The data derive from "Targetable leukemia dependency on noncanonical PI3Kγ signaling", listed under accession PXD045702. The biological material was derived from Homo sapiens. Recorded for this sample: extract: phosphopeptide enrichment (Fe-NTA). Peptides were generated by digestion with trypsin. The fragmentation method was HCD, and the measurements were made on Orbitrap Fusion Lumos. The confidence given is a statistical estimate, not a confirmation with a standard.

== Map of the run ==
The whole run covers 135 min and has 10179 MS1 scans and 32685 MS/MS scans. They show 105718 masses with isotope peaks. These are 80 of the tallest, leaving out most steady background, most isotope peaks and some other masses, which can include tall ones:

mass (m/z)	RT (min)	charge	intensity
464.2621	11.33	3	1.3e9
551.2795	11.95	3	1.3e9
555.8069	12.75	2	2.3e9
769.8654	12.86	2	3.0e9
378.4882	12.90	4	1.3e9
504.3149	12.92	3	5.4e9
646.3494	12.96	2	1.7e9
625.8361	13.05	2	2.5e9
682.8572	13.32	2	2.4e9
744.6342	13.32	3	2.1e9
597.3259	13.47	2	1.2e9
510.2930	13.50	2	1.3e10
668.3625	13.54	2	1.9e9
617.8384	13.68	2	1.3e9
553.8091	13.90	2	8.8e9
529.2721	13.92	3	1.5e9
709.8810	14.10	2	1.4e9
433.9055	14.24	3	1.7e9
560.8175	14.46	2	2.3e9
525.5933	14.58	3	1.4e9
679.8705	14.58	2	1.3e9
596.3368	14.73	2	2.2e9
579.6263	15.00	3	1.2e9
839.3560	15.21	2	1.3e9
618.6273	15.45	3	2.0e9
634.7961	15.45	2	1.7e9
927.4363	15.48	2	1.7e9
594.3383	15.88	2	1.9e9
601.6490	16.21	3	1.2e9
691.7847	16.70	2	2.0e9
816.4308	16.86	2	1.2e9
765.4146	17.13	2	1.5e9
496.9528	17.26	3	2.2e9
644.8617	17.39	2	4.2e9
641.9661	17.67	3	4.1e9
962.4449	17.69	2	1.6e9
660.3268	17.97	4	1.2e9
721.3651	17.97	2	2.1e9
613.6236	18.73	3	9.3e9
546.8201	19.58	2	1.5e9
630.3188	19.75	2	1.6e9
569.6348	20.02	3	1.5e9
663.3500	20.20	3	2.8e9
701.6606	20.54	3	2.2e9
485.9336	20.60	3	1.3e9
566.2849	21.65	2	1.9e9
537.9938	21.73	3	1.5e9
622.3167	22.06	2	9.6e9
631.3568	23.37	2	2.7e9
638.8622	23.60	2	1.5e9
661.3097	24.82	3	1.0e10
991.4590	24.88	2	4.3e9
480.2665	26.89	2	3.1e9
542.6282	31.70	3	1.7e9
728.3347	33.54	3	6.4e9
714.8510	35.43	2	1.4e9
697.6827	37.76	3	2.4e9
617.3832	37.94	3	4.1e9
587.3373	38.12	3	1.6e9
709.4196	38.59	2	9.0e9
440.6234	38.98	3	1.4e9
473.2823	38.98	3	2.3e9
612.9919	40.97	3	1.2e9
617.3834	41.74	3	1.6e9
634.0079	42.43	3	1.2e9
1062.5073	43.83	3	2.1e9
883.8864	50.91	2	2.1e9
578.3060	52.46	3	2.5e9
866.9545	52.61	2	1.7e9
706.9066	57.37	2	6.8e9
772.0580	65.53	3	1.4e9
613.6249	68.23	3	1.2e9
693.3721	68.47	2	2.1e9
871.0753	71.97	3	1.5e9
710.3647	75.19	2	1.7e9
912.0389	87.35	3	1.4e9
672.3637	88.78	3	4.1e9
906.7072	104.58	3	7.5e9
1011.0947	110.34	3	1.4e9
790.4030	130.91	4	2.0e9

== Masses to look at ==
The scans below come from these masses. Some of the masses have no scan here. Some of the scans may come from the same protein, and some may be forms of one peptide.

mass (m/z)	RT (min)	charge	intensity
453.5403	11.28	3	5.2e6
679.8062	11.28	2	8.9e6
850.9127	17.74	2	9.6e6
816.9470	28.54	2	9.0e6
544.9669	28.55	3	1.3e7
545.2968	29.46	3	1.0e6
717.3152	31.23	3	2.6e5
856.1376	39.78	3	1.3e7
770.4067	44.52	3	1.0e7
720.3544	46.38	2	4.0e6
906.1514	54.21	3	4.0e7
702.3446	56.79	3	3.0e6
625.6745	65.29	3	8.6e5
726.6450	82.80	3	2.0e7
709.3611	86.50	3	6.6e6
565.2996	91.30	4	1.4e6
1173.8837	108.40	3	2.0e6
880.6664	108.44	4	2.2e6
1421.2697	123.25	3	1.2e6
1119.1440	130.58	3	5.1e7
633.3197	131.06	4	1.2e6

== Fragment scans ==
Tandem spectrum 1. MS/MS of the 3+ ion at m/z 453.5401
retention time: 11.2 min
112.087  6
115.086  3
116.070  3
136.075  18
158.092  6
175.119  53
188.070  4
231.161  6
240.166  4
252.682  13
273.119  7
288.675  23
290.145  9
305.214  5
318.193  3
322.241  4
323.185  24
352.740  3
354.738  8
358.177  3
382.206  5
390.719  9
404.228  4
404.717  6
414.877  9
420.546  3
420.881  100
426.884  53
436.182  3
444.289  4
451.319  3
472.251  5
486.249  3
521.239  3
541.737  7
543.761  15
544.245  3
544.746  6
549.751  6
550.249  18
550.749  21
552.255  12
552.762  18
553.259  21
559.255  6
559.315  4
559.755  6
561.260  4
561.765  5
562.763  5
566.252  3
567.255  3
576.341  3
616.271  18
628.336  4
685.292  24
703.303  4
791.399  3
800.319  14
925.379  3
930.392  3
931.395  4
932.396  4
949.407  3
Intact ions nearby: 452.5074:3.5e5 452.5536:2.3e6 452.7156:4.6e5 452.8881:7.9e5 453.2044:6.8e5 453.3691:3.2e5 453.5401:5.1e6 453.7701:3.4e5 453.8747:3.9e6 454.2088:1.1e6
Best candidate: [TMTpro]-RDS[Phospho]YYDR
Certainty: 99%
What each peak is: 112.087: imm. R-NH3, 136.075: imm. Y, 158.092: y1-NH3, 175.119: y1, 231.161: b1 2+, 273.119: y2-NH3, 288.675: b2 2+, 290.145: y2, 305.214: intact tag, 323.185: b3-H3PO4 2+, 404.717: b4-H3PO4 2+, 420.881: prec-H3PO4 3+, 436.182: y3-NH3, 486.249: b5-H3PO4 2+, 543.761: b6-H3PO4 2+, 559.315: b2-NH3, 576.341: b2, 616.271: y4, 685.292: y5-H3PO4, 800.319: y6-H3PO4

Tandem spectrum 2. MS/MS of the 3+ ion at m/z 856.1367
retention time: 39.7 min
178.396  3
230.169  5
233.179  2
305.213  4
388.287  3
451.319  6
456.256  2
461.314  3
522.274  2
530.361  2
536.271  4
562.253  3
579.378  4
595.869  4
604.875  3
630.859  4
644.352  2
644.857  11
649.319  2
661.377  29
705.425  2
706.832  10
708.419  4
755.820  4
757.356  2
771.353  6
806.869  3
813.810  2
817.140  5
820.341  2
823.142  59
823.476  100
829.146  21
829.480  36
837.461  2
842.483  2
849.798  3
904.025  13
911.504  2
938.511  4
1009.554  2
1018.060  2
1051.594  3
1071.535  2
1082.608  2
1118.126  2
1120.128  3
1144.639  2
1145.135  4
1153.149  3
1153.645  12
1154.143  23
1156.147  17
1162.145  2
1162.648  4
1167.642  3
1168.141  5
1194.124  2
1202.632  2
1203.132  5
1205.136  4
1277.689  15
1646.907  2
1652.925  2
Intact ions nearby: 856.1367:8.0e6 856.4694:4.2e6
Best candidate: no reliable match

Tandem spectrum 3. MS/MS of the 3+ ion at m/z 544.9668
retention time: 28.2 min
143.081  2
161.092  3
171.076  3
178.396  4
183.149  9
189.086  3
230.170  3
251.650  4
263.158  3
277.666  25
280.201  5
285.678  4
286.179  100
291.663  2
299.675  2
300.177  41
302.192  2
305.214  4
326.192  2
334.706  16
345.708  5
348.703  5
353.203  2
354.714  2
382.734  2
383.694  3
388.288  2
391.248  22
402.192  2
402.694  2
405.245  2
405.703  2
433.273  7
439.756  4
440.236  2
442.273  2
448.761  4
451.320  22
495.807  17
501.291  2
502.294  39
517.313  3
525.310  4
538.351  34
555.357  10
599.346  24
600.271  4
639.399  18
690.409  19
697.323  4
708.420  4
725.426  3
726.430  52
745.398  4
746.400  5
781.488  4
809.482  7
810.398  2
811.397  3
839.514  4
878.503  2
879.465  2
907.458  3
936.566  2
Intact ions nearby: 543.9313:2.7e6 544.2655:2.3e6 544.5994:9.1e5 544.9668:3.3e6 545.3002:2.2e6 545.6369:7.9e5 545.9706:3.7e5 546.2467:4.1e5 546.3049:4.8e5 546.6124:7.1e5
Best candidate: [TMTpro]-QS[Phospho]PPISTSK[TMTpro]
Certainty: 99%
What each peak is: 305.214: intact tag, 354.714: y4-H2O 2+, 433.273: b1, 451.320: y1, 502.294: b2-H3PO4, 517.313: y7 2+, 538.351: y2, 599.346: b3-H3PO4, 600.271: b2, 639.399: y3, 697.323: b3, 708.420: y4-H2O, 726.430: y4, 809.482: b5-H3PO4, 839.514: y5, 879.465: a5, 907.458: b5, 936.566: y6

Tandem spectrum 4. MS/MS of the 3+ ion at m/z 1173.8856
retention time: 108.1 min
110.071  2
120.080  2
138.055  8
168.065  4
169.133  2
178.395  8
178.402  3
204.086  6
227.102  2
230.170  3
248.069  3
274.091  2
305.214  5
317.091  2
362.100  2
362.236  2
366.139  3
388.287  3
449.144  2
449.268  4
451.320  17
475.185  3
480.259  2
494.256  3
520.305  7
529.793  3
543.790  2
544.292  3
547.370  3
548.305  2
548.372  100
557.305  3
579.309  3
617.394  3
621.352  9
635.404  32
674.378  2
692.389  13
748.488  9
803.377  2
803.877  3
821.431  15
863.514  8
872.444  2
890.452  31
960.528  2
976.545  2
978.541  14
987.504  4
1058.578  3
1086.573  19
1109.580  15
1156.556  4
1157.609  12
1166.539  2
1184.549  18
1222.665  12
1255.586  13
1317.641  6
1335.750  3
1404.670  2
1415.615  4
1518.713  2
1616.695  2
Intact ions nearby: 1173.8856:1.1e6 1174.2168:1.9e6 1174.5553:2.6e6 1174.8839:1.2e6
Best candidate: [TMTpro]-GSATAES[Phospho]PVAC[Carbamidomethyl]SNSC[Carbamidomethyl]SSFILMDDLSPK[TMTpro]
Certainty: 99%
What each peak is: 120.080: imm. F, 248.069: internal C[Carbamidomethyl]S, 305.214: intact tag, 362.100: internal MDD, 362.236: b1, 449.144: internal C[Carbamidomethyl]SNS, 449.268: b2, 451.320: y1, 475.185: internal LMDD, 520.305: b3, 548.372: y2, 617.394: y3-H2O, 621.352: b4, 635.404: y3, 674.378: b5-H2O, 692.389: b5, 748.488: y4, 821.431: b6, 863.514: y5, 890.452: b7-H3PO4, 960.528: y6-H2O, 978.541: y6, 987.504: b8-H3PO4, 1086.573: b9-H3PO4, 1109.580: y7, 1156.556: a9, 1157.609: b10-H3PO4, 1166.539: b9-H2O, 1184.549: b9, 1222.665: y8, 1255.586: b10, 1317.641: b11-H3PO4, 1335.750: y9, 1404.670: b12-H3PO4, 1415.615: b11, 1518.713: b13-H3PO4, 1616.695: b13

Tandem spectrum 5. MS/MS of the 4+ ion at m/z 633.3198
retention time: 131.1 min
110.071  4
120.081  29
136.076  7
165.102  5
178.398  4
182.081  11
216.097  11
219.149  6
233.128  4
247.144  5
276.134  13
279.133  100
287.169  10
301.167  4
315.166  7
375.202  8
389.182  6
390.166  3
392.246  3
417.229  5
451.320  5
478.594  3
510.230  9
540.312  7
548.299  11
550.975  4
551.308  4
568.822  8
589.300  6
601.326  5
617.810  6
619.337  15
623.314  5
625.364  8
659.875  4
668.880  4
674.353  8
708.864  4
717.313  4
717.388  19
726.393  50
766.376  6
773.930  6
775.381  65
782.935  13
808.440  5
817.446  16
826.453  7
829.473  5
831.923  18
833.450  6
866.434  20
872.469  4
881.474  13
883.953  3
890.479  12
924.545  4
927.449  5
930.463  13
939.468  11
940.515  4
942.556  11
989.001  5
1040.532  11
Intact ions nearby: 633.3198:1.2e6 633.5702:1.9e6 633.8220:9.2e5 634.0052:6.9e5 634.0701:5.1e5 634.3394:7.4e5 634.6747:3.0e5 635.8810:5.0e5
Best candidate: [TMTpro]-SSS[Phospho]APLIHGLSDLSQVFQPY
Certainty: 55%
Not ruled out: [TMTpro]-SS[Phospho]SAPLIHGLSDLSQVFQPY (confidence 45%)
What each peak is (top candidate): 110.071: imm. H, 120.081: imm. F, 136.076: imm. Y, 182.081: y1, 216.097: internal SQ, 219.149: internal VF-CO, 247.144: internal VF, 276.134: internal FQ, 279.133: y2, 315.166: internal SQV, 375.202: internal QVF, 389.182: y3-H2O, 390.166: y3-NH3, 392.246: b1, 540.312: b8-H3PO4 2+, 548.299: b3-H3PO4, 568.822: b9-H3PO4 2+, 589.300: b8 2+, 617.810: b9 2+, 619.337: b4-H3PO4, 625.364: b10-H3PO4 2+, 668.880: b11-H3PO4 2+, 674.353: b10 2+, 708.864: b11-H2O 2+, 717.313: b4, 726.393: b12-H3PO4 2+, 766.376: b12-H2O 2+, 775.381: b12 2+, 782.935: b13-H3PO4 2+, 826.453: b14-H3PO4 2+, 829.473: b6-H3PO4, 831.923: b13 2+, 866.434: b14-H2O 2+, 890.479: b15-H3PO4 2+, 927.449: b6, 930.463: b15-H2O 2+, 939.468: b15 2+, 942.556: b7-H3PO4, 989.001: b16 2+, 1040.532: b7

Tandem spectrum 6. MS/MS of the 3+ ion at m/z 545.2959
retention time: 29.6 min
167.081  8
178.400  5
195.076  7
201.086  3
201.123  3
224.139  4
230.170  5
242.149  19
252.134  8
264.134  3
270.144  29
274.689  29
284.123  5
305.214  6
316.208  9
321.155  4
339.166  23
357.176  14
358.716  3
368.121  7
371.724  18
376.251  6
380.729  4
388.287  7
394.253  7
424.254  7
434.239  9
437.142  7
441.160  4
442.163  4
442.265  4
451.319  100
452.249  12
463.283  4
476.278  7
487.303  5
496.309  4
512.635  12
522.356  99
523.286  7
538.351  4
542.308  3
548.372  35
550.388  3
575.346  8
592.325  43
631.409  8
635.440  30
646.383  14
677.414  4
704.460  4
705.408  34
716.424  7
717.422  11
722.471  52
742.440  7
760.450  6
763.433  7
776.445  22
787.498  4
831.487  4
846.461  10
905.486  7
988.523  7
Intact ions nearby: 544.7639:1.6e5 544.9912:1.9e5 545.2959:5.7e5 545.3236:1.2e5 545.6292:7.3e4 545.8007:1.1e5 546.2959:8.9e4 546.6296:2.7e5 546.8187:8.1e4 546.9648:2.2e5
Best candidate: [TMTpro]-ASELAET[Phospho]PK[TMTpro]
Certainty: 99%
What each peak is: 274.689: y2 2+, 305.214: intact tag, 316.208: y3-H3PO4 2+, 376.251: b1, 380.729: y4-H3PO4 2+, 451.319: y1, 463.283: b2, 512.635: prec-H3PO4 3+, 548.372: y2, 592.325: b3, 631.409: y3-H3PO4, 677.414: a4, 705.408: b4, 760.450: y4-H3PO4, 776.445: b5, 831.487: y5-H3PO4, 905.486: b6, 988.523: b7-H3PO4

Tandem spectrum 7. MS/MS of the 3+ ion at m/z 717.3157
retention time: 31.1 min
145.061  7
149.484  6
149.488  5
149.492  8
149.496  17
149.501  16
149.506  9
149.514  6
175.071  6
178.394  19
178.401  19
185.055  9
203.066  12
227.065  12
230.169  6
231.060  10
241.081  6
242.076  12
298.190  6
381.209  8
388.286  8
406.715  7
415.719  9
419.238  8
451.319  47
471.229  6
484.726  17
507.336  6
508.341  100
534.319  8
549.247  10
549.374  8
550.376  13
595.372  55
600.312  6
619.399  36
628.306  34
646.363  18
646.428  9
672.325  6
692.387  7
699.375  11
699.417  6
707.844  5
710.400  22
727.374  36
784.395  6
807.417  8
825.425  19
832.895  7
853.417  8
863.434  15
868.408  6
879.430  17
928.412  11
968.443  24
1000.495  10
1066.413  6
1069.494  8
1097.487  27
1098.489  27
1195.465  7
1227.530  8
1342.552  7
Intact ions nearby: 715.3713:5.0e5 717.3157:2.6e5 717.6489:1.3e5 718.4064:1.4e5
Best candidate: no peptide assigned

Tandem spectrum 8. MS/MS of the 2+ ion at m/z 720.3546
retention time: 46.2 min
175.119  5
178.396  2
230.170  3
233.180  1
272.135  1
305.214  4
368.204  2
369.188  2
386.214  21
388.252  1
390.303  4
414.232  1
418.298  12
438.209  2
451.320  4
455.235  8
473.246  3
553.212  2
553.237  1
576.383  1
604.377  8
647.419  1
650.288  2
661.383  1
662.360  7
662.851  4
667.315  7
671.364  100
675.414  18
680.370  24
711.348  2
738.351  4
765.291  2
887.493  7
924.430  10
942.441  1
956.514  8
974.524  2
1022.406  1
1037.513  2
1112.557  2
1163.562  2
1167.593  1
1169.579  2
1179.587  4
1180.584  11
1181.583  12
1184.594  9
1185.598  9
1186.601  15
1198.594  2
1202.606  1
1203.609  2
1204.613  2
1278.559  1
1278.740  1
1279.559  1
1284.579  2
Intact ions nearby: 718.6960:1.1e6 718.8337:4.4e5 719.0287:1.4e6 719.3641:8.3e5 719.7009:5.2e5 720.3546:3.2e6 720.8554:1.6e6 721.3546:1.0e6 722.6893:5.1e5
Best candidate: [TMTpro]-LWAPDS[Phospho]PNR
Certainty: 99%
What each peak is: 175.119: y1, 272.135: y2-NH3, 305.214: intact tag, 368.204: y3-H2O, 369.188: y3-NH3, 386.214: y3, 390.303: a1, 418.298: b1, 455.235: y4-H3PO4, 553.212: y4, 576.383: a2, 604.377: b2, 647.419: a3, 667.315: y6-H3PO4, 671.364: prec-H3PO4 2+, 675.414: b3, 711.348: prec-H2O 2+, 738.351: y7-H3PO4, 765.291: y6, 887.493: b5, 924.430: y8-H3PO4, 956.514: b6-H3PO4, 1022.406: y8

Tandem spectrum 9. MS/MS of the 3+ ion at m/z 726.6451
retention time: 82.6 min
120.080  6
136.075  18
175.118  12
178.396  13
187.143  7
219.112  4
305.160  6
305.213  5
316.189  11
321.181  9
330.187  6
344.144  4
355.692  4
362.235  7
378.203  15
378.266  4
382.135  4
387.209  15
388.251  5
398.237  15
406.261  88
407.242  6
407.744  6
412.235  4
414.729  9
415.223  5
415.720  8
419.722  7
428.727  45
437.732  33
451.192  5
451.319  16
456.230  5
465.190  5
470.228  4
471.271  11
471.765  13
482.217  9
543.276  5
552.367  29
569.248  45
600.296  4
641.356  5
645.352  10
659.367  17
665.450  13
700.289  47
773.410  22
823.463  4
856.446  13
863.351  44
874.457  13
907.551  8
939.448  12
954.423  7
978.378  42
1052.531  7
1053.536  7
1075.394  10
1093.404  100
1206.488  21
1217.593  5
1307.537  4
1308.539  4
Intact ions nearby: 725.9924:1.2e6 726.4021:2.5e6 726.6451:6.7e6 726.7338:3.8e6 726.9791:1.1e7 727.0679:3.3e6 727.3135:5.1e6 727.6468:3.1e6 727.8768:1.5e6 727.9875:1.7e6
Best candidate: [TMTpro]-TPS[Phospho]SNTLDDYMSC[Carbamidomethyl]FR
Certainty: 55%
Not ruled out: [TMTpro]-TPSS[Phospho]NTLDDYMSC[Carbamidomethyl]FR (confidence 40%)
What each peak is (top candidate): 120.080: imm. F, 136.075: imm. Y, 175.118: y1, 305.160: y2-NH3, 305.213: intact tag, 344.144: internal LDD, 378.266: a1, 406.261: b1, 465.190: y3-NH3, 482.217: y3, 569.248: y4, 659.367: b4-H3PO4, 700.289: y5, 773.410: b5-H3PO4, 863.351: y6, 874.457: b6-H3PO4, 954.423: b6-H2O, 978.378: y7, 1075.394: y8-H2O, 1093.404: y8, 1206.488: y9, 1217.593: b9-H3PO4, 1307.537: y10, 1308.539: y10 13C

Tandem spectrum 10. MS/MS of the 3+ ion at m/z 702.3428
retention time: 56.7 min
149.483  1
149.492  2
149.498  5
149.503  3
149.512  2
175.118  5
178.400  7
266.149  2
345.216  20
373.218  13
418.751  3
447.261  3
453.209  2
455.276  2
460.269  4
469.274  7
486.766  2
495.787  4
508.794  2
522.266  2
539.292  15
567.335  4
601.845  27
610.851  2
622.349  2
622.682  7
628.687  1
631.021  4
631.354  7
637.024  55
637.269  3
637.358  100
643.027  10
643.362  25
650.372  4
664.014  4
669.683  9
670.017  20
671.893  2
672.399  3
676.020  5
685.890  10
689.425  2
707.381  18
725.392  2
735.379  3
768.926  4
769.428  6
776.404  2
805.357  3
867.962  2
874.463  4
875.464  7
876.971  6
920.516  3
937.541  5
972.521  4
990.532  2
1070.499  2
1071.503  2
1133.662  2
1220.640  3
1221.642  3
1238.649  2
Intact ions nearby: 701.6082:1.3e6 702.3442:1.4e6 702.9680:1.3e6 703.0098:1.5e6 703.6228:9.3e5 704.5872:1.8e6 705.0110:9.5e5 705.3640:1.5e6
Best candidate: [TMTpro]-RIDFTPVS[Phospho]PAPS[Phospho]PTR
Certainty: 99%
What each peak is: 175.118: y1, 266.149: internal PAP, 345.216: b3 2+, 373.218: y3, 418.751: b4 2+, 460.269: b5-H2O 2+, 469.274: b5 2+, 508.794: b6-H2O 2+, 539.292: y5-H3PO4, 567.335: b7 2+, 601.845: b8-H3PO4 2+, 637.269: y5, 650.372: b9-H3PO4 2+, 669.683: prec-H3PO4 3+, 670.017: prec-H3PO4 3+ 13C, 672.399: b3-NH3, 685.890: b10-H3PO4 2+, 689.425: b3, 707.381: y7-H3PO4, 805.357: y7, 920.516: b5-NH3, 937.541: b5, 1070.499: y10-H3PO4, 1071.503: y10-H3PO4 13C, 1133.662: b7

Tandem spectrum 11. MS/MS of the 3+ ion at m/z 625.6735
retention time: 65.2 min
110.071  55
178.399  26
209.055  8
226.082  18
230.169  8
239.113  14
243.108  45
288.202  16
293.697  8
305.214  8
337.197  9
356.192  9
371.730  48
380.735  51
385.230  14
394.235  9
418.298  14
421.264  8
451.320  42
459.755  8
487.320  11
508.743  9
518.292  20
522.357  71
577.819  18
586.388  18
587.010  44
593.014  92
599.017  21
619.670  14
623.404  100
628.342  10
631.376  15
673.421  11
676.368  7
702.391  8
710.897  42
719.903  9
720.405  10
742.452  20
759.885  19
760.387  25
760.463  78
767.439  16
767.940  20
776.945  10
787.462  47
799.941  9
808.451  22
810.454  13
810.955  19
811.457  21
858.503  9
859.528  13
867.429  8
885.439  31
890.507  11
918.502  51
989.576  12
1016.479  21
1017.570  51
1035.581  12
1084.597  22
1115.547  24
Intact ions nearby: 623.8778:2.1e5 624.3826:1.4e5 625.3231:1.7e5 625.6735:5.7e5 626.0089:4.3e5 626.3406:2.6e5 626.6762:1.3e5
Best candidate: [TMTpro]-LS[Phospho]VSNMVHTAK[TMTpro]
Certainty: 98%
What each peak is: 110.071: imm. H, 239.113: internal HT, 305.214: intact tag, 371.730: y4-H2O 2+, 380.735: y4 2+, 418.298: b1, 421.264: y5-H2O 2+, 451.320: y1, 487.320: b2-H3PO4, 522.357: y2, 577.819: b8-H3PO4 2+, 586.388: b3-H3PO4, 593.014: prec-H3PO4 3+, 619.670: prec-H2O 3+, 623.404: y3, 628.342: b9-H3PO4 2+, 673.421: b4-H3PO4, 742.452: y4-H2O, 760.463: y4, 787.462: b5-H3PO4, 859.528: y5, 867.429: b5-H2O, 885.439: b5, 918.502: b6-H3PO4, 1016.479: b6, 1017.570: b7-H3PO4, 1115.547: b7

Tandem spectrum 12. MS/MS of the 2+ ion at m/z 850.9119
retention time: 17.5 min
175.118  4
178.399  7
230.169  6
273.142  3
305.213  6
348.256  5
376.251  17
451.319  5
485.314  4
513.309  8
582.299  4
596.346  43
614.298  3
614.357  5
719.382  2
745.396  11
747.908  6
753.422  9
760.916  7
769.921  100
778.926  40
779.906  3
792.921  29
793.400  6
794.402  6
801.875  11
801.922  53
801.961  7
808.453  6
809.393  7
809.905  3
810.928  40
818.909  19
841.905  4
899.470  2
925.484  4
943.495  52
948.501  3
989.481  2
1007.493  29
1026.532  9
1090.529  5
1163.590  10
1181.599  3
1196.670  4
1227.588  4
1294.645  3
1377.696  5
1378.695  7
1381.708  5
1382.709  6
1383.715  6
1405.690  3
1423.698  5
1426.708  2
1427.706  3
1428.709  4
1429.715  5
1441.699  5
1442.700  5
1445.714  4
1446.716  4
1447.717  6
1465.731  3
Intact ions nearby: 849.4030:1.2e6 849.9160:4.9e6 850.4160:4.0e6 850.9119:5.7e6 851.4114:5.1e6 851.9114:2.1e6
Best candidate: [TMTpro]-AHT[Phospho]PTPGIYM[Oxidation]GR
Certainty: 95%
What each peak is: 175.118: y1, 305.213: intact tag, 348.256: a1, 376.251: b1, 485.314: a2, 513.309: b2, 596.346: b3-H3PO4, 614.298: y11-H3PO4 2+, 745.396: y7-CH4SO, 801.922: prec-H3PO4 2+, 809.393: y7, 818.909: prec-CH4SO 2+, 841.905: prec-H2O 2+, 943.495: y9-CH4SO, 989.481: b6, 1007.493: y9, 1090.529: y10-H3PO4, 1227.588: y11-H3PO4, 1428.709: b11-H3PO4, 1429.715: b11-H3PO4 13C

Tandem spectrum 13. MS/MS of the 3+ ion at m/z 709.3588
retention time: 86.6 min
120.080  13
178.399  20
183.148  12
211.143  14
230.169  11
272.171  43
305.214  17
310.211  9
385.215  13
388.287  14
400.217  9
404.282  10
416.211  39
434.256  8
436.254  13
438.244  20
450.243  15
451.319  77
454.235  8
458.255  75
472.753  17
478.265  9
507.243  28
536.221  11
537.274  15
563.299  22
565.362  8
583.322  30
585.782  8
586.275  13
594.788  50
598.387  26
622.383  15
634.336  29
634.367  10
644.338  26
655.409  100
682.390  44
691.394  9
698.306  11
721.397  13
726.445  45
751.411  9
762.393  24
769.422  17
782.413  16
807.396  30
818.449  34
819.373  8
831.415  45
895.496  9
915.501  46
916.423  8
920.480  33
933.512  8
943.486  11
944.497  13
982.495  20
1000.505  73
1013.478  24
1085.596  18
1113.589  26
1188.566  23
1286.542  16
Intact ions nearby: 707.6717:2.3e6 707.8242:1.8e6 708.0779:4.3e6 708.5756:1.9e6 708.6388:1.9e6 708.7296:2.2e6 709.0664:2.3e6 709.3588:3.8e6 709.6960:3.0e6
Best candidate: [TMTpro]-MFVSSSGLPPSPVPS[Phospho]PR
Certainty: 99%
What each peak is: 120.080: imm. F, 272.171: y2, 305.214: intact tag, 436.254: b1, 438.244: y4-H3PO4, 458.255: y9-H3PO4 2+, 478.265: internal PPSPV, 507.243: y9 2+, 536.221: y4, 583.322: b2, 634.367: y6-H3PO4, 682.390: b3, 721.397: y7-H3PO4, 751.411: b4-H2O, 769.422: b4, 818.449: y8-H3PO4, 819.373: y7, 915.501: y9-H3PO4, 916.423: y8, 943.486: b6, 982.495: b7-H2O, 1000.505: b7, 1013.478: y9, 1085.596: a8, 1113.589: b8

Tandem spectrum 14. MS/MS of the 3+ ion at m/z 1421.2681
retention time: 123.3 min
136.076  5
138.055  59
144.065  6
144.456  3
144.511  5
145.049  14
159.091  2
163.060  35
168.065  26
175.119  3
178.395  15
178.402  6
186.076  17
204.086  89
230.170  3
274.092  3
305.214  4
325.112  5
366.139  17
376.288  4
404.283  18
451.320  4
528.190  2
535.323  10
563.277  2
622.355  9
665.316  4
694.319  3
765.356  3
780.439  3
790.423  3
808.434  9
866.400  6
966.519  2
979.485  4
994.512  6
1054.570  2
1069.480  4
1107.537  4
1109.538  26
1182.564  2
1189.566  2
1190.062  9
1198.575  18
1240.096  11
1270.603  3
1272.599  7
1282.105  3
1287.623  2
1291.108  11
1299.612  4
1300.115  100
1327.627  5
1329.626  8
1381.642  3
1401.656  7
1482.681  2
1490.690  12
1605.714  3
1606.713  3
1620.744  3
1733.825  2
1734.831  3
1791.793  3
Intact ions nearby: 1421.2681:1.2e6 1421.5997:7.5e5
Best candidate: [TMTpro]-VMSWWDYGYQITAMANR with an N-glycan of about 1865 Da, composition not settled, taking the precursor as the M+1 isotope peak
Certainty: 90%
What each peak is: 136.076: imm. Y, 138.055: HexNAc fragment oxonium, 144.065: HexNAc fragment oxonium, 159.091: imm. W, 168.065: HexNAc-2H2O oxonium, 175.119: y1, 186.076: HexNAc-H2O oxonium, 204.086: HexNAc oxonium, 305.214: intact tag, 366.139: HexHexNAc oxonium, 376.288: a1, 404.283: b1, 528.190: Hex2HexNAc oxonium, 535.323: b2, 622.355: b3, 780.439: a4, 790.423: b4-H2O, 808.434: b4, 966.519: a5, 994.512: b5, 1109.538: b6, 1198.575: Y0 2+, 1272.599: b7, 1287.623: y11, 1300.115: Y1 2+, 1329.626: b8, 1401.656: Y2 2+, 1482.681: Y3 2+, 1620.744: b10, 1733.825: b11, 1734.831: b11 13C

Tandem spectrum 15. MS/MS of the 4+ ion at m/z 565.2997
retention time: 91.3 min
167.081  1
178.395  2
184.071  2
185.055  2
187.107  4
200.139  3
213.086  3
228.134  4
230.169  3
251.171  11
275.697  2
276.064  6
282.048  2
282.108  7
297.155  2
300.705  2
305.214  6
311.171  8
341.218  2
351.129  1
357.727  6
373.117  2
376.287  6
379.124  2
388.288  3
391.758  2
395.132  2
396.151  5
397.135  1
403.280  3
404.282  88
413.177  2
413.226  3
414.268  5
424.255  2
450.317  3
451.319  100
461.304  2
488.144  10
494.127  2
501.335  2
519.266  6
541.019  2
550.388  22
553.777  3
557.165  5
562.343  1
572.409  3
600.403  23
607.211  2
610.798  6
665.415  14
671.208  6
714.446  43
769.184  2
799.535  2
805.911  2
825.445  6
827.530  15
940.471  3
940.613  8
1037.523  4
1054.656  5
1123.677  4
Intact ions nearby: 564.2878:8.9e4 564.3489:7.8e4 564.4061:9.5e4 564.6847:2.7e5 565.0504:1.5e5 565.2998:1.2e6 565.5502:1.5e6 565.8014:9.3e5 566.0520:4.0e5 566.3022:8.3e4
Best candidate: [TMTpro]-VPVNLLNS[Phospho]PDC[Carbamidomethyl]DVK[TMTpro]
Certainty: 99%
What each peak is: 200.139: internal NL-CO, 213.086: internal PD, 228.134: internal NL, 275.697: y2 2+, 276.064: internal DC[Carbamidomethyl], 282.048: internal NS[Phospho], 305.214: intact tag, 311.171: internal PVN, 341.218: internal NLL, 373.117: internal PDC[Carbamidomethyl], 376.287: a1, 395.132: internal LNS[Phospho], 404.282: b1, 413.226: y4 2+, 424.255: internal PVNL, 451.319: y1, 488.144: internal PDC[Carbamidomethyl]D, 494.127: internal NS[Phospho]PD, 501.335: b2, 519.266: y6 2+, 550.388: y2, 553.777: y7-H3PO4 2+, 572.409: a3, 600.403: b3, 610.798: y8-H3PO4 2+, 665.415: y3, 714.446: b4, 799.535: a5, 825.445: y4, 827.530: b5, 940.471: y5, 940.613: b6, 1037.523: y6, 1054.656: b7, 1123.677: b8-H3PO4

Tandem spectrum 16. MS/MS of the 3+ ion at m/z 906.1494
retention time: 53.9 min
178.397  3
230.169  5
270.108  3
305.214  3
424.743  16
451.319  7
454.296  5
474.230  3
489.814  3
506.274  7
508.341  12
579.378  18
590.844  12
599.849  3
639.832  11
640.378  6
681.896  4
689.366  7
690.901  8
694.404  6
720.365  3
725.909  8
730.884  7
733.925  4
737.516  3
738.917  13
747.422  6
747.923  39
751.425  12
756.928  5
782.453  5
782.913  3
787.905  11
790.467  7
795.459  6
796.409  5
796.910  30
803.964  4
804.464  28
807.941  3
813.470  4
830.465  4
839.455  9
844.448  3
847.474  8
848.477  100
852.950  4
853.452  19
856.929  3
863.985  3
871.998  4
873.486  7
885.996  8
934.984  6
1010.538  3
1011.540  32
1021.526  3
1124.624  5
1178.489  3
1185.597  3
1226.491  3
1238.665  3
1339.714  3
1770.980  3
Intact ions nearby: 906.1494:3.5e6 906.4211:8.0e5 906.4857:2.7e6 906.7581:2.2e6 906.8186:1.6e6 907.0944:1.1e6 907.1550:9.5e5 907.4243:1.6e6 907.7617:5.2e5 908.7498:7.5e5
Best candidate: [TMTpro]-K[TMTpro]TS[Phospho]ASDVTNIYPGDAGK[TMTpro]
Certainty: 75%
Not ruled out: [TMTpro]-K[TMTpro]T[Phospho]SASDVTNIYPGDAGK[TMTpro] (confidence 20%)
What each peak is (top candidate): 270.108: internal PGD, 305.214: intact tag, 424.743: y6 2+, 451.319: y1, 454.296: b3-H3PO4 2+, 489.814: b4-H3PO4 2+, 506.274: y7 2+, 508.341: y2, 579.378: y3, 590.844: b6-H3PO4 2+, 639.832: b6 2+, 640.378: b7-H3PO4 2+, 689.366: b7 2+, 690.901: b8-H3PO4 2+, 694.404: y4, 730.884: b8-H2O 2+, 737.516: b1, 747.923: b9-H3PO4 2+, 751.425: y5, 787.905: b9-H2O 2+, 796.910: b9 2+, 804.464: b10-H3PO4 2+, 830.465: y6-H2O, 844.448: b10-H2O 2+, 848.477: y6, 853.452: b10 2+, 873.486: prec-H3PO4 3+, 885.996: b11-H3PO4 2+, 934.984: b11 2+, 1011.540: y7, 1124.624: y8, 1238.665: y9, 1339.714: y10, 1770.980: b11-H3PO4

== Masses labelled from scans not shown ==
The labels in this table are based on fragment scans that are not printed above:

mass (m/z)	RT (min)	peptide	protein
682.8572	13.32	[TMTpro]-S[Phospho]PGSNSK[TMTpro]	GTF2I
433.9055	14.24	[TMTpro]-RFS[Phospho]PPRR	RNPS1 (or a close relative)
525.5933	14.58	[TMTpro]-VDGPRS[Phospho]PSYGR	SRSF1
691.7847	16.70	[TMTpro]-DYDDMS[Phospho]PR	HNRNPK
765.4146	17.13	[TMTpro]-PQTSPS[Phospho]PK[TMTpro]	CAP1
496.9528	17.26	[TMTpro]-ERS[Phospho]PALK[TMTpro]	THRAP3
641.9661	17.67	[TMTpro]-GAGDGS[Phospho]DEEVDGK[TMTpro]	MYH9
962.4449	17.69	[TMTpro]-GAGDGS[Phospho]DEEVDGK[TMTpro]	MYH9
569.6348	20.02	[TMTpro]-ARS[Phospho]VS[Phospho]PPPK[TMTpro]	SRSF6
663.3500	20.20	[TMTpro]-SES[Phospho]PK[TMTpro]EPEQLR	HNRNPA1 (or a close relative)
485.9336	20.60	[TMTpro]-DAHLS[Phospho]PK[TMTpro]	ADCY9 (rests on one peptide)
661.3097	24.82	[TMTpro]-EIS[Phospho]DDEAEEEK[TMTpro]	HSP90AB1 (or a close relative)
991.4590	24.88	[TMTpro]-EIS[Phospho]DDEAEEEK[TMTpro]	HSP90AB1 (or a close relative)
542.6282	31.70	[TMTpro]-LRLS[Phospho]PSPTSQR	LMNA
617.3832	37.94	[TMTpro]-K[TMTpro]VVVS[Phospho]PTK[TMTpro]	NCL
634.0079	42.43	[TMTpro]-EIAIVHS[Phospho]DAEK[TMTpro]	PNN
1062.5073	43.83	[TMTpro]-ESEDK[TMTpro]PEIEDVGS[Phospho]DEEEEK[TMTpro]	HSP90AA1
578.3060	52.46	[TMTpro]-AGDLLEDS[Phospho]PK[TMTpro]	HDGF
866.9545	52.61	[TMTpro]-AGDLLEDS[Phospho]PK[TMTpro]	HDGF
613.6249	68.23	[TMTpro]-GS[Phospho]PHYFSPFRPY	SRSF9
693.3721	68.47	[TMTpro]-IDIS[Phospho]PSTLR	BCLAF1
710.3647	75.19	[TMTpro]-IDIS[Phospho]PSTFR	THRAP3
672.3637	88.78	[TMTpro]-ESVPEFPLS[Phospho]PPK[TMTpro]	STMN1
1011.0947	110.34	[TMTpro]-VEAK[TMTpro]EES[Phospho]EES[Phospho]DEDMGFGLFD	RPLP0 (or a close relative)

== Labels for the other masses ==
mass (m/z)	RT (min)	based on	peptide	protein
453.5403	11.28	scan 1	[TMTpro]-RDS[Phospho]YYDR	TRA2A
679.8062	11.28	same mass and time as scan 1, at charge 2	[TMTpro]-RDS[Phospho]YYDR	TRA2A
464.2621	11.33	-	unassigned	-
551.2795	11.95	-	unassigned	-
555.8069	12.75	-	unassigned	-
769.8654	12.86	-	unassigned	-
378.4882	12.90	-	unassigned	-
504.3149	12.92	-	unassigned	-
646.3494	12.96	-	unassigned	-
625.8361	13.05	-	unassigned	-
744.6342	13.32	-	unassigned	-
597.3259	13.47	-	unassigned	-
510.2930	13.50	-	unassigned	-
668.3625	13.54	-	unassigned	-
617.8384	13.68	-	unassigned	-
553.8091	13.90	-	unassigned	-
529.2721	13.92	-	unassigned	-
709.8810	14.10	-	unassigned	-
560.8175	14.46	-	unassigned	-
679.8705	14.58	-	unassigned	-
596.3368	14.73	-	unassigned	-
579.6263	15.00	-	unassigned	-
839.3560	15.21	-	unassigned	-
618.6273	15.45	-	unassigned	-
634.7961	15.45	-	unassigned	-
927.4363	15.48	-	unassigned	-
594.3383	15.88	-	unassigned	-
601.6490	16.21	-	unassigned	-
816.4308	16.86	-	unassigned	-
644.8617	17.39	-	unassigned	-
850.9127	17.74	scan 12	[TMTpro]-AHT[Phospho]PTPGIYM[Oxidation]GR	TRA2A
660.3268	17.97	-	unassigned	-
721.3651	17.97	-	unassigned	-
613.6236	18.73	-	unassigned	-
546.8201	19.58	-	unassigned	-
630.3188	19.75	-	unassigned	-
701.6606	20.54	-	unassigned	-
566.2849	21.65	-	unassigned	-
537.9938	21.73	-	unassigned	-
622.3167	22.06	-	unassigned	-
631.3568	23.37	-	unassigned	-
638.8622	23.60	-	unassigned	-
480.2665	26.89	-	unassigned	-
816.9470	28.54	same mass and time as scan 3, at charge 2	[TMTpro]-QS[Phospho]PPISTSK[TMTpro]	TTK
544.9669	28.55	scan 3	[TMTpro]-QS[Phospho]PPISTSK[TMTpro]	TTK
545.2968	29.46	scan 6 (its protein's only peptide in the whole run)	[TMTpro]-ASELAET[Phospho]PK[TMTpro]	TUT1 (rests on one peptide)
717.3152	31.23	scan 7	unassigned	-
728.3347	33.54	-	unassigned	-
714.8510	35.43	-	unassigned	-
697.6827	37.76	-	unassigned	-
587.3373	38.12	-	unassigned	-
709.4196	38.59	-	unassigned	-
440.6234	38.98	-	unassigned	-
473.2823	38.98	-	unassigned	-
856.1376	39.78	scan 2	unassigned	-
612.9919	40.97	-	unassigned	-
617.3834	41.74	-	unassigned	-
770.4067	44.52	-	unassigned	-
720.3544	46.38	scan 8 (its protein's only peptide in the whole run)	[TMTpro]-LWAPDS[Phospho]PNR	PLAA (rests on one peptide)
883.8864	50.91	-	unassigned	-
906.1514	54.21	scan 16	[TMTpro]-K[TMTpro]TS[Phospho]ASDVTNIYPGDAGK[TMTpro] (site uncertain)	RAB3GAP1
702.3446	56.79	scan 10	[TMTpro]-RIDFTPVS[Phospho]PAPS[Phospho]PTR	PABIR2
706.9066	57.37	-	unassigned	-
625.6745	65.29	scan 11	[TMTpro]-LS[Phospho]VSNMVHTAK[TMTpro]	RAB3GAP1
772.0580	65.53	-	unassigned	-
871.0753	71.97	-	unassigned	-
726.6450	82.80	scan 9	[TMTpro]-TPS[Phospho]SNTLDDYMSC[Carbamidomethyl]FR (site uncertain)	TTK
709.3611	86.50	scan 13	[TMTpro]-MFVSSSGLPPSPVPS[Phospho]PR	PABIR2
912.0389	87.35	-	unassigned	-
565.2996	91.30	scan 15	[TMTpro]-VPVNLLNS[Phospho]PDC[Carbamidomethyl]DVK[TMTpro]	TTK
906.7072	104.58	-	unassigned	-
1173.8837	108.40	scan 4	[TMTpro]-GSATAES[Phospho]PVAC[Carbamidomethyl]SNSC[Carbamidomethyl]SSFILMDDLSPK[TMTpro]	PABIR2
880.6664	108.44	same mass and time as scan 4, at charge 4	[TMTpro]-GSATAES[Phospho]PVAC[Carbamidomethyl]SNSC[Carbamidomethyl]SSFILMDDLSPK[TMTpro]	PABIR2
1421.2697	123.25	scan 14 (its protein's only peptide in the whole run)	[TMTpro]-VMSWWDYGYQITAMANR plus an N-glycan near 1865 Da; its composition is open, taking the precursor as the M+1 isotope peak	STT3A (rests on one peptide)
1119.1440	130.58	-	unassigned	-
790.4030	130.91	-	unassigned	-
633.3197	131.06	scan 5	[TMTpro]-SSS[Phospho]APLIHGLSDLSQVFQPY (site uncertain)	PABIR2

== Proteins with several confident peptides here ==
- Scans 1 and 12: 2 peptides of Transformer-2 protein homolog alpha (TRA2A, Q13595). These scans cover residues 200-211 and 234-240 of its 282 residues.
- Scans 3, 9 and 15: 3 peptides of Dual specificity protein kinase TTK (TTK, P33981). These scans cover residues 274-287, 435-443 and 453-467 of its 857 residues.
- Scans 4, 5, 10 and 13: 4 peptides of PABIR family member 2 (PABIR2, Q7Z309). These scans cover residues 23-42, 108-122, 127-143 and 221-247 of its 247 residues.
- Scans 11 and 16: 2 peptides of Rab3 GTPase-activating protein catalytic subunit (RAB3GAP1, Q15042). These scans cover residues 378-388 and 535-551 of its 981 residues.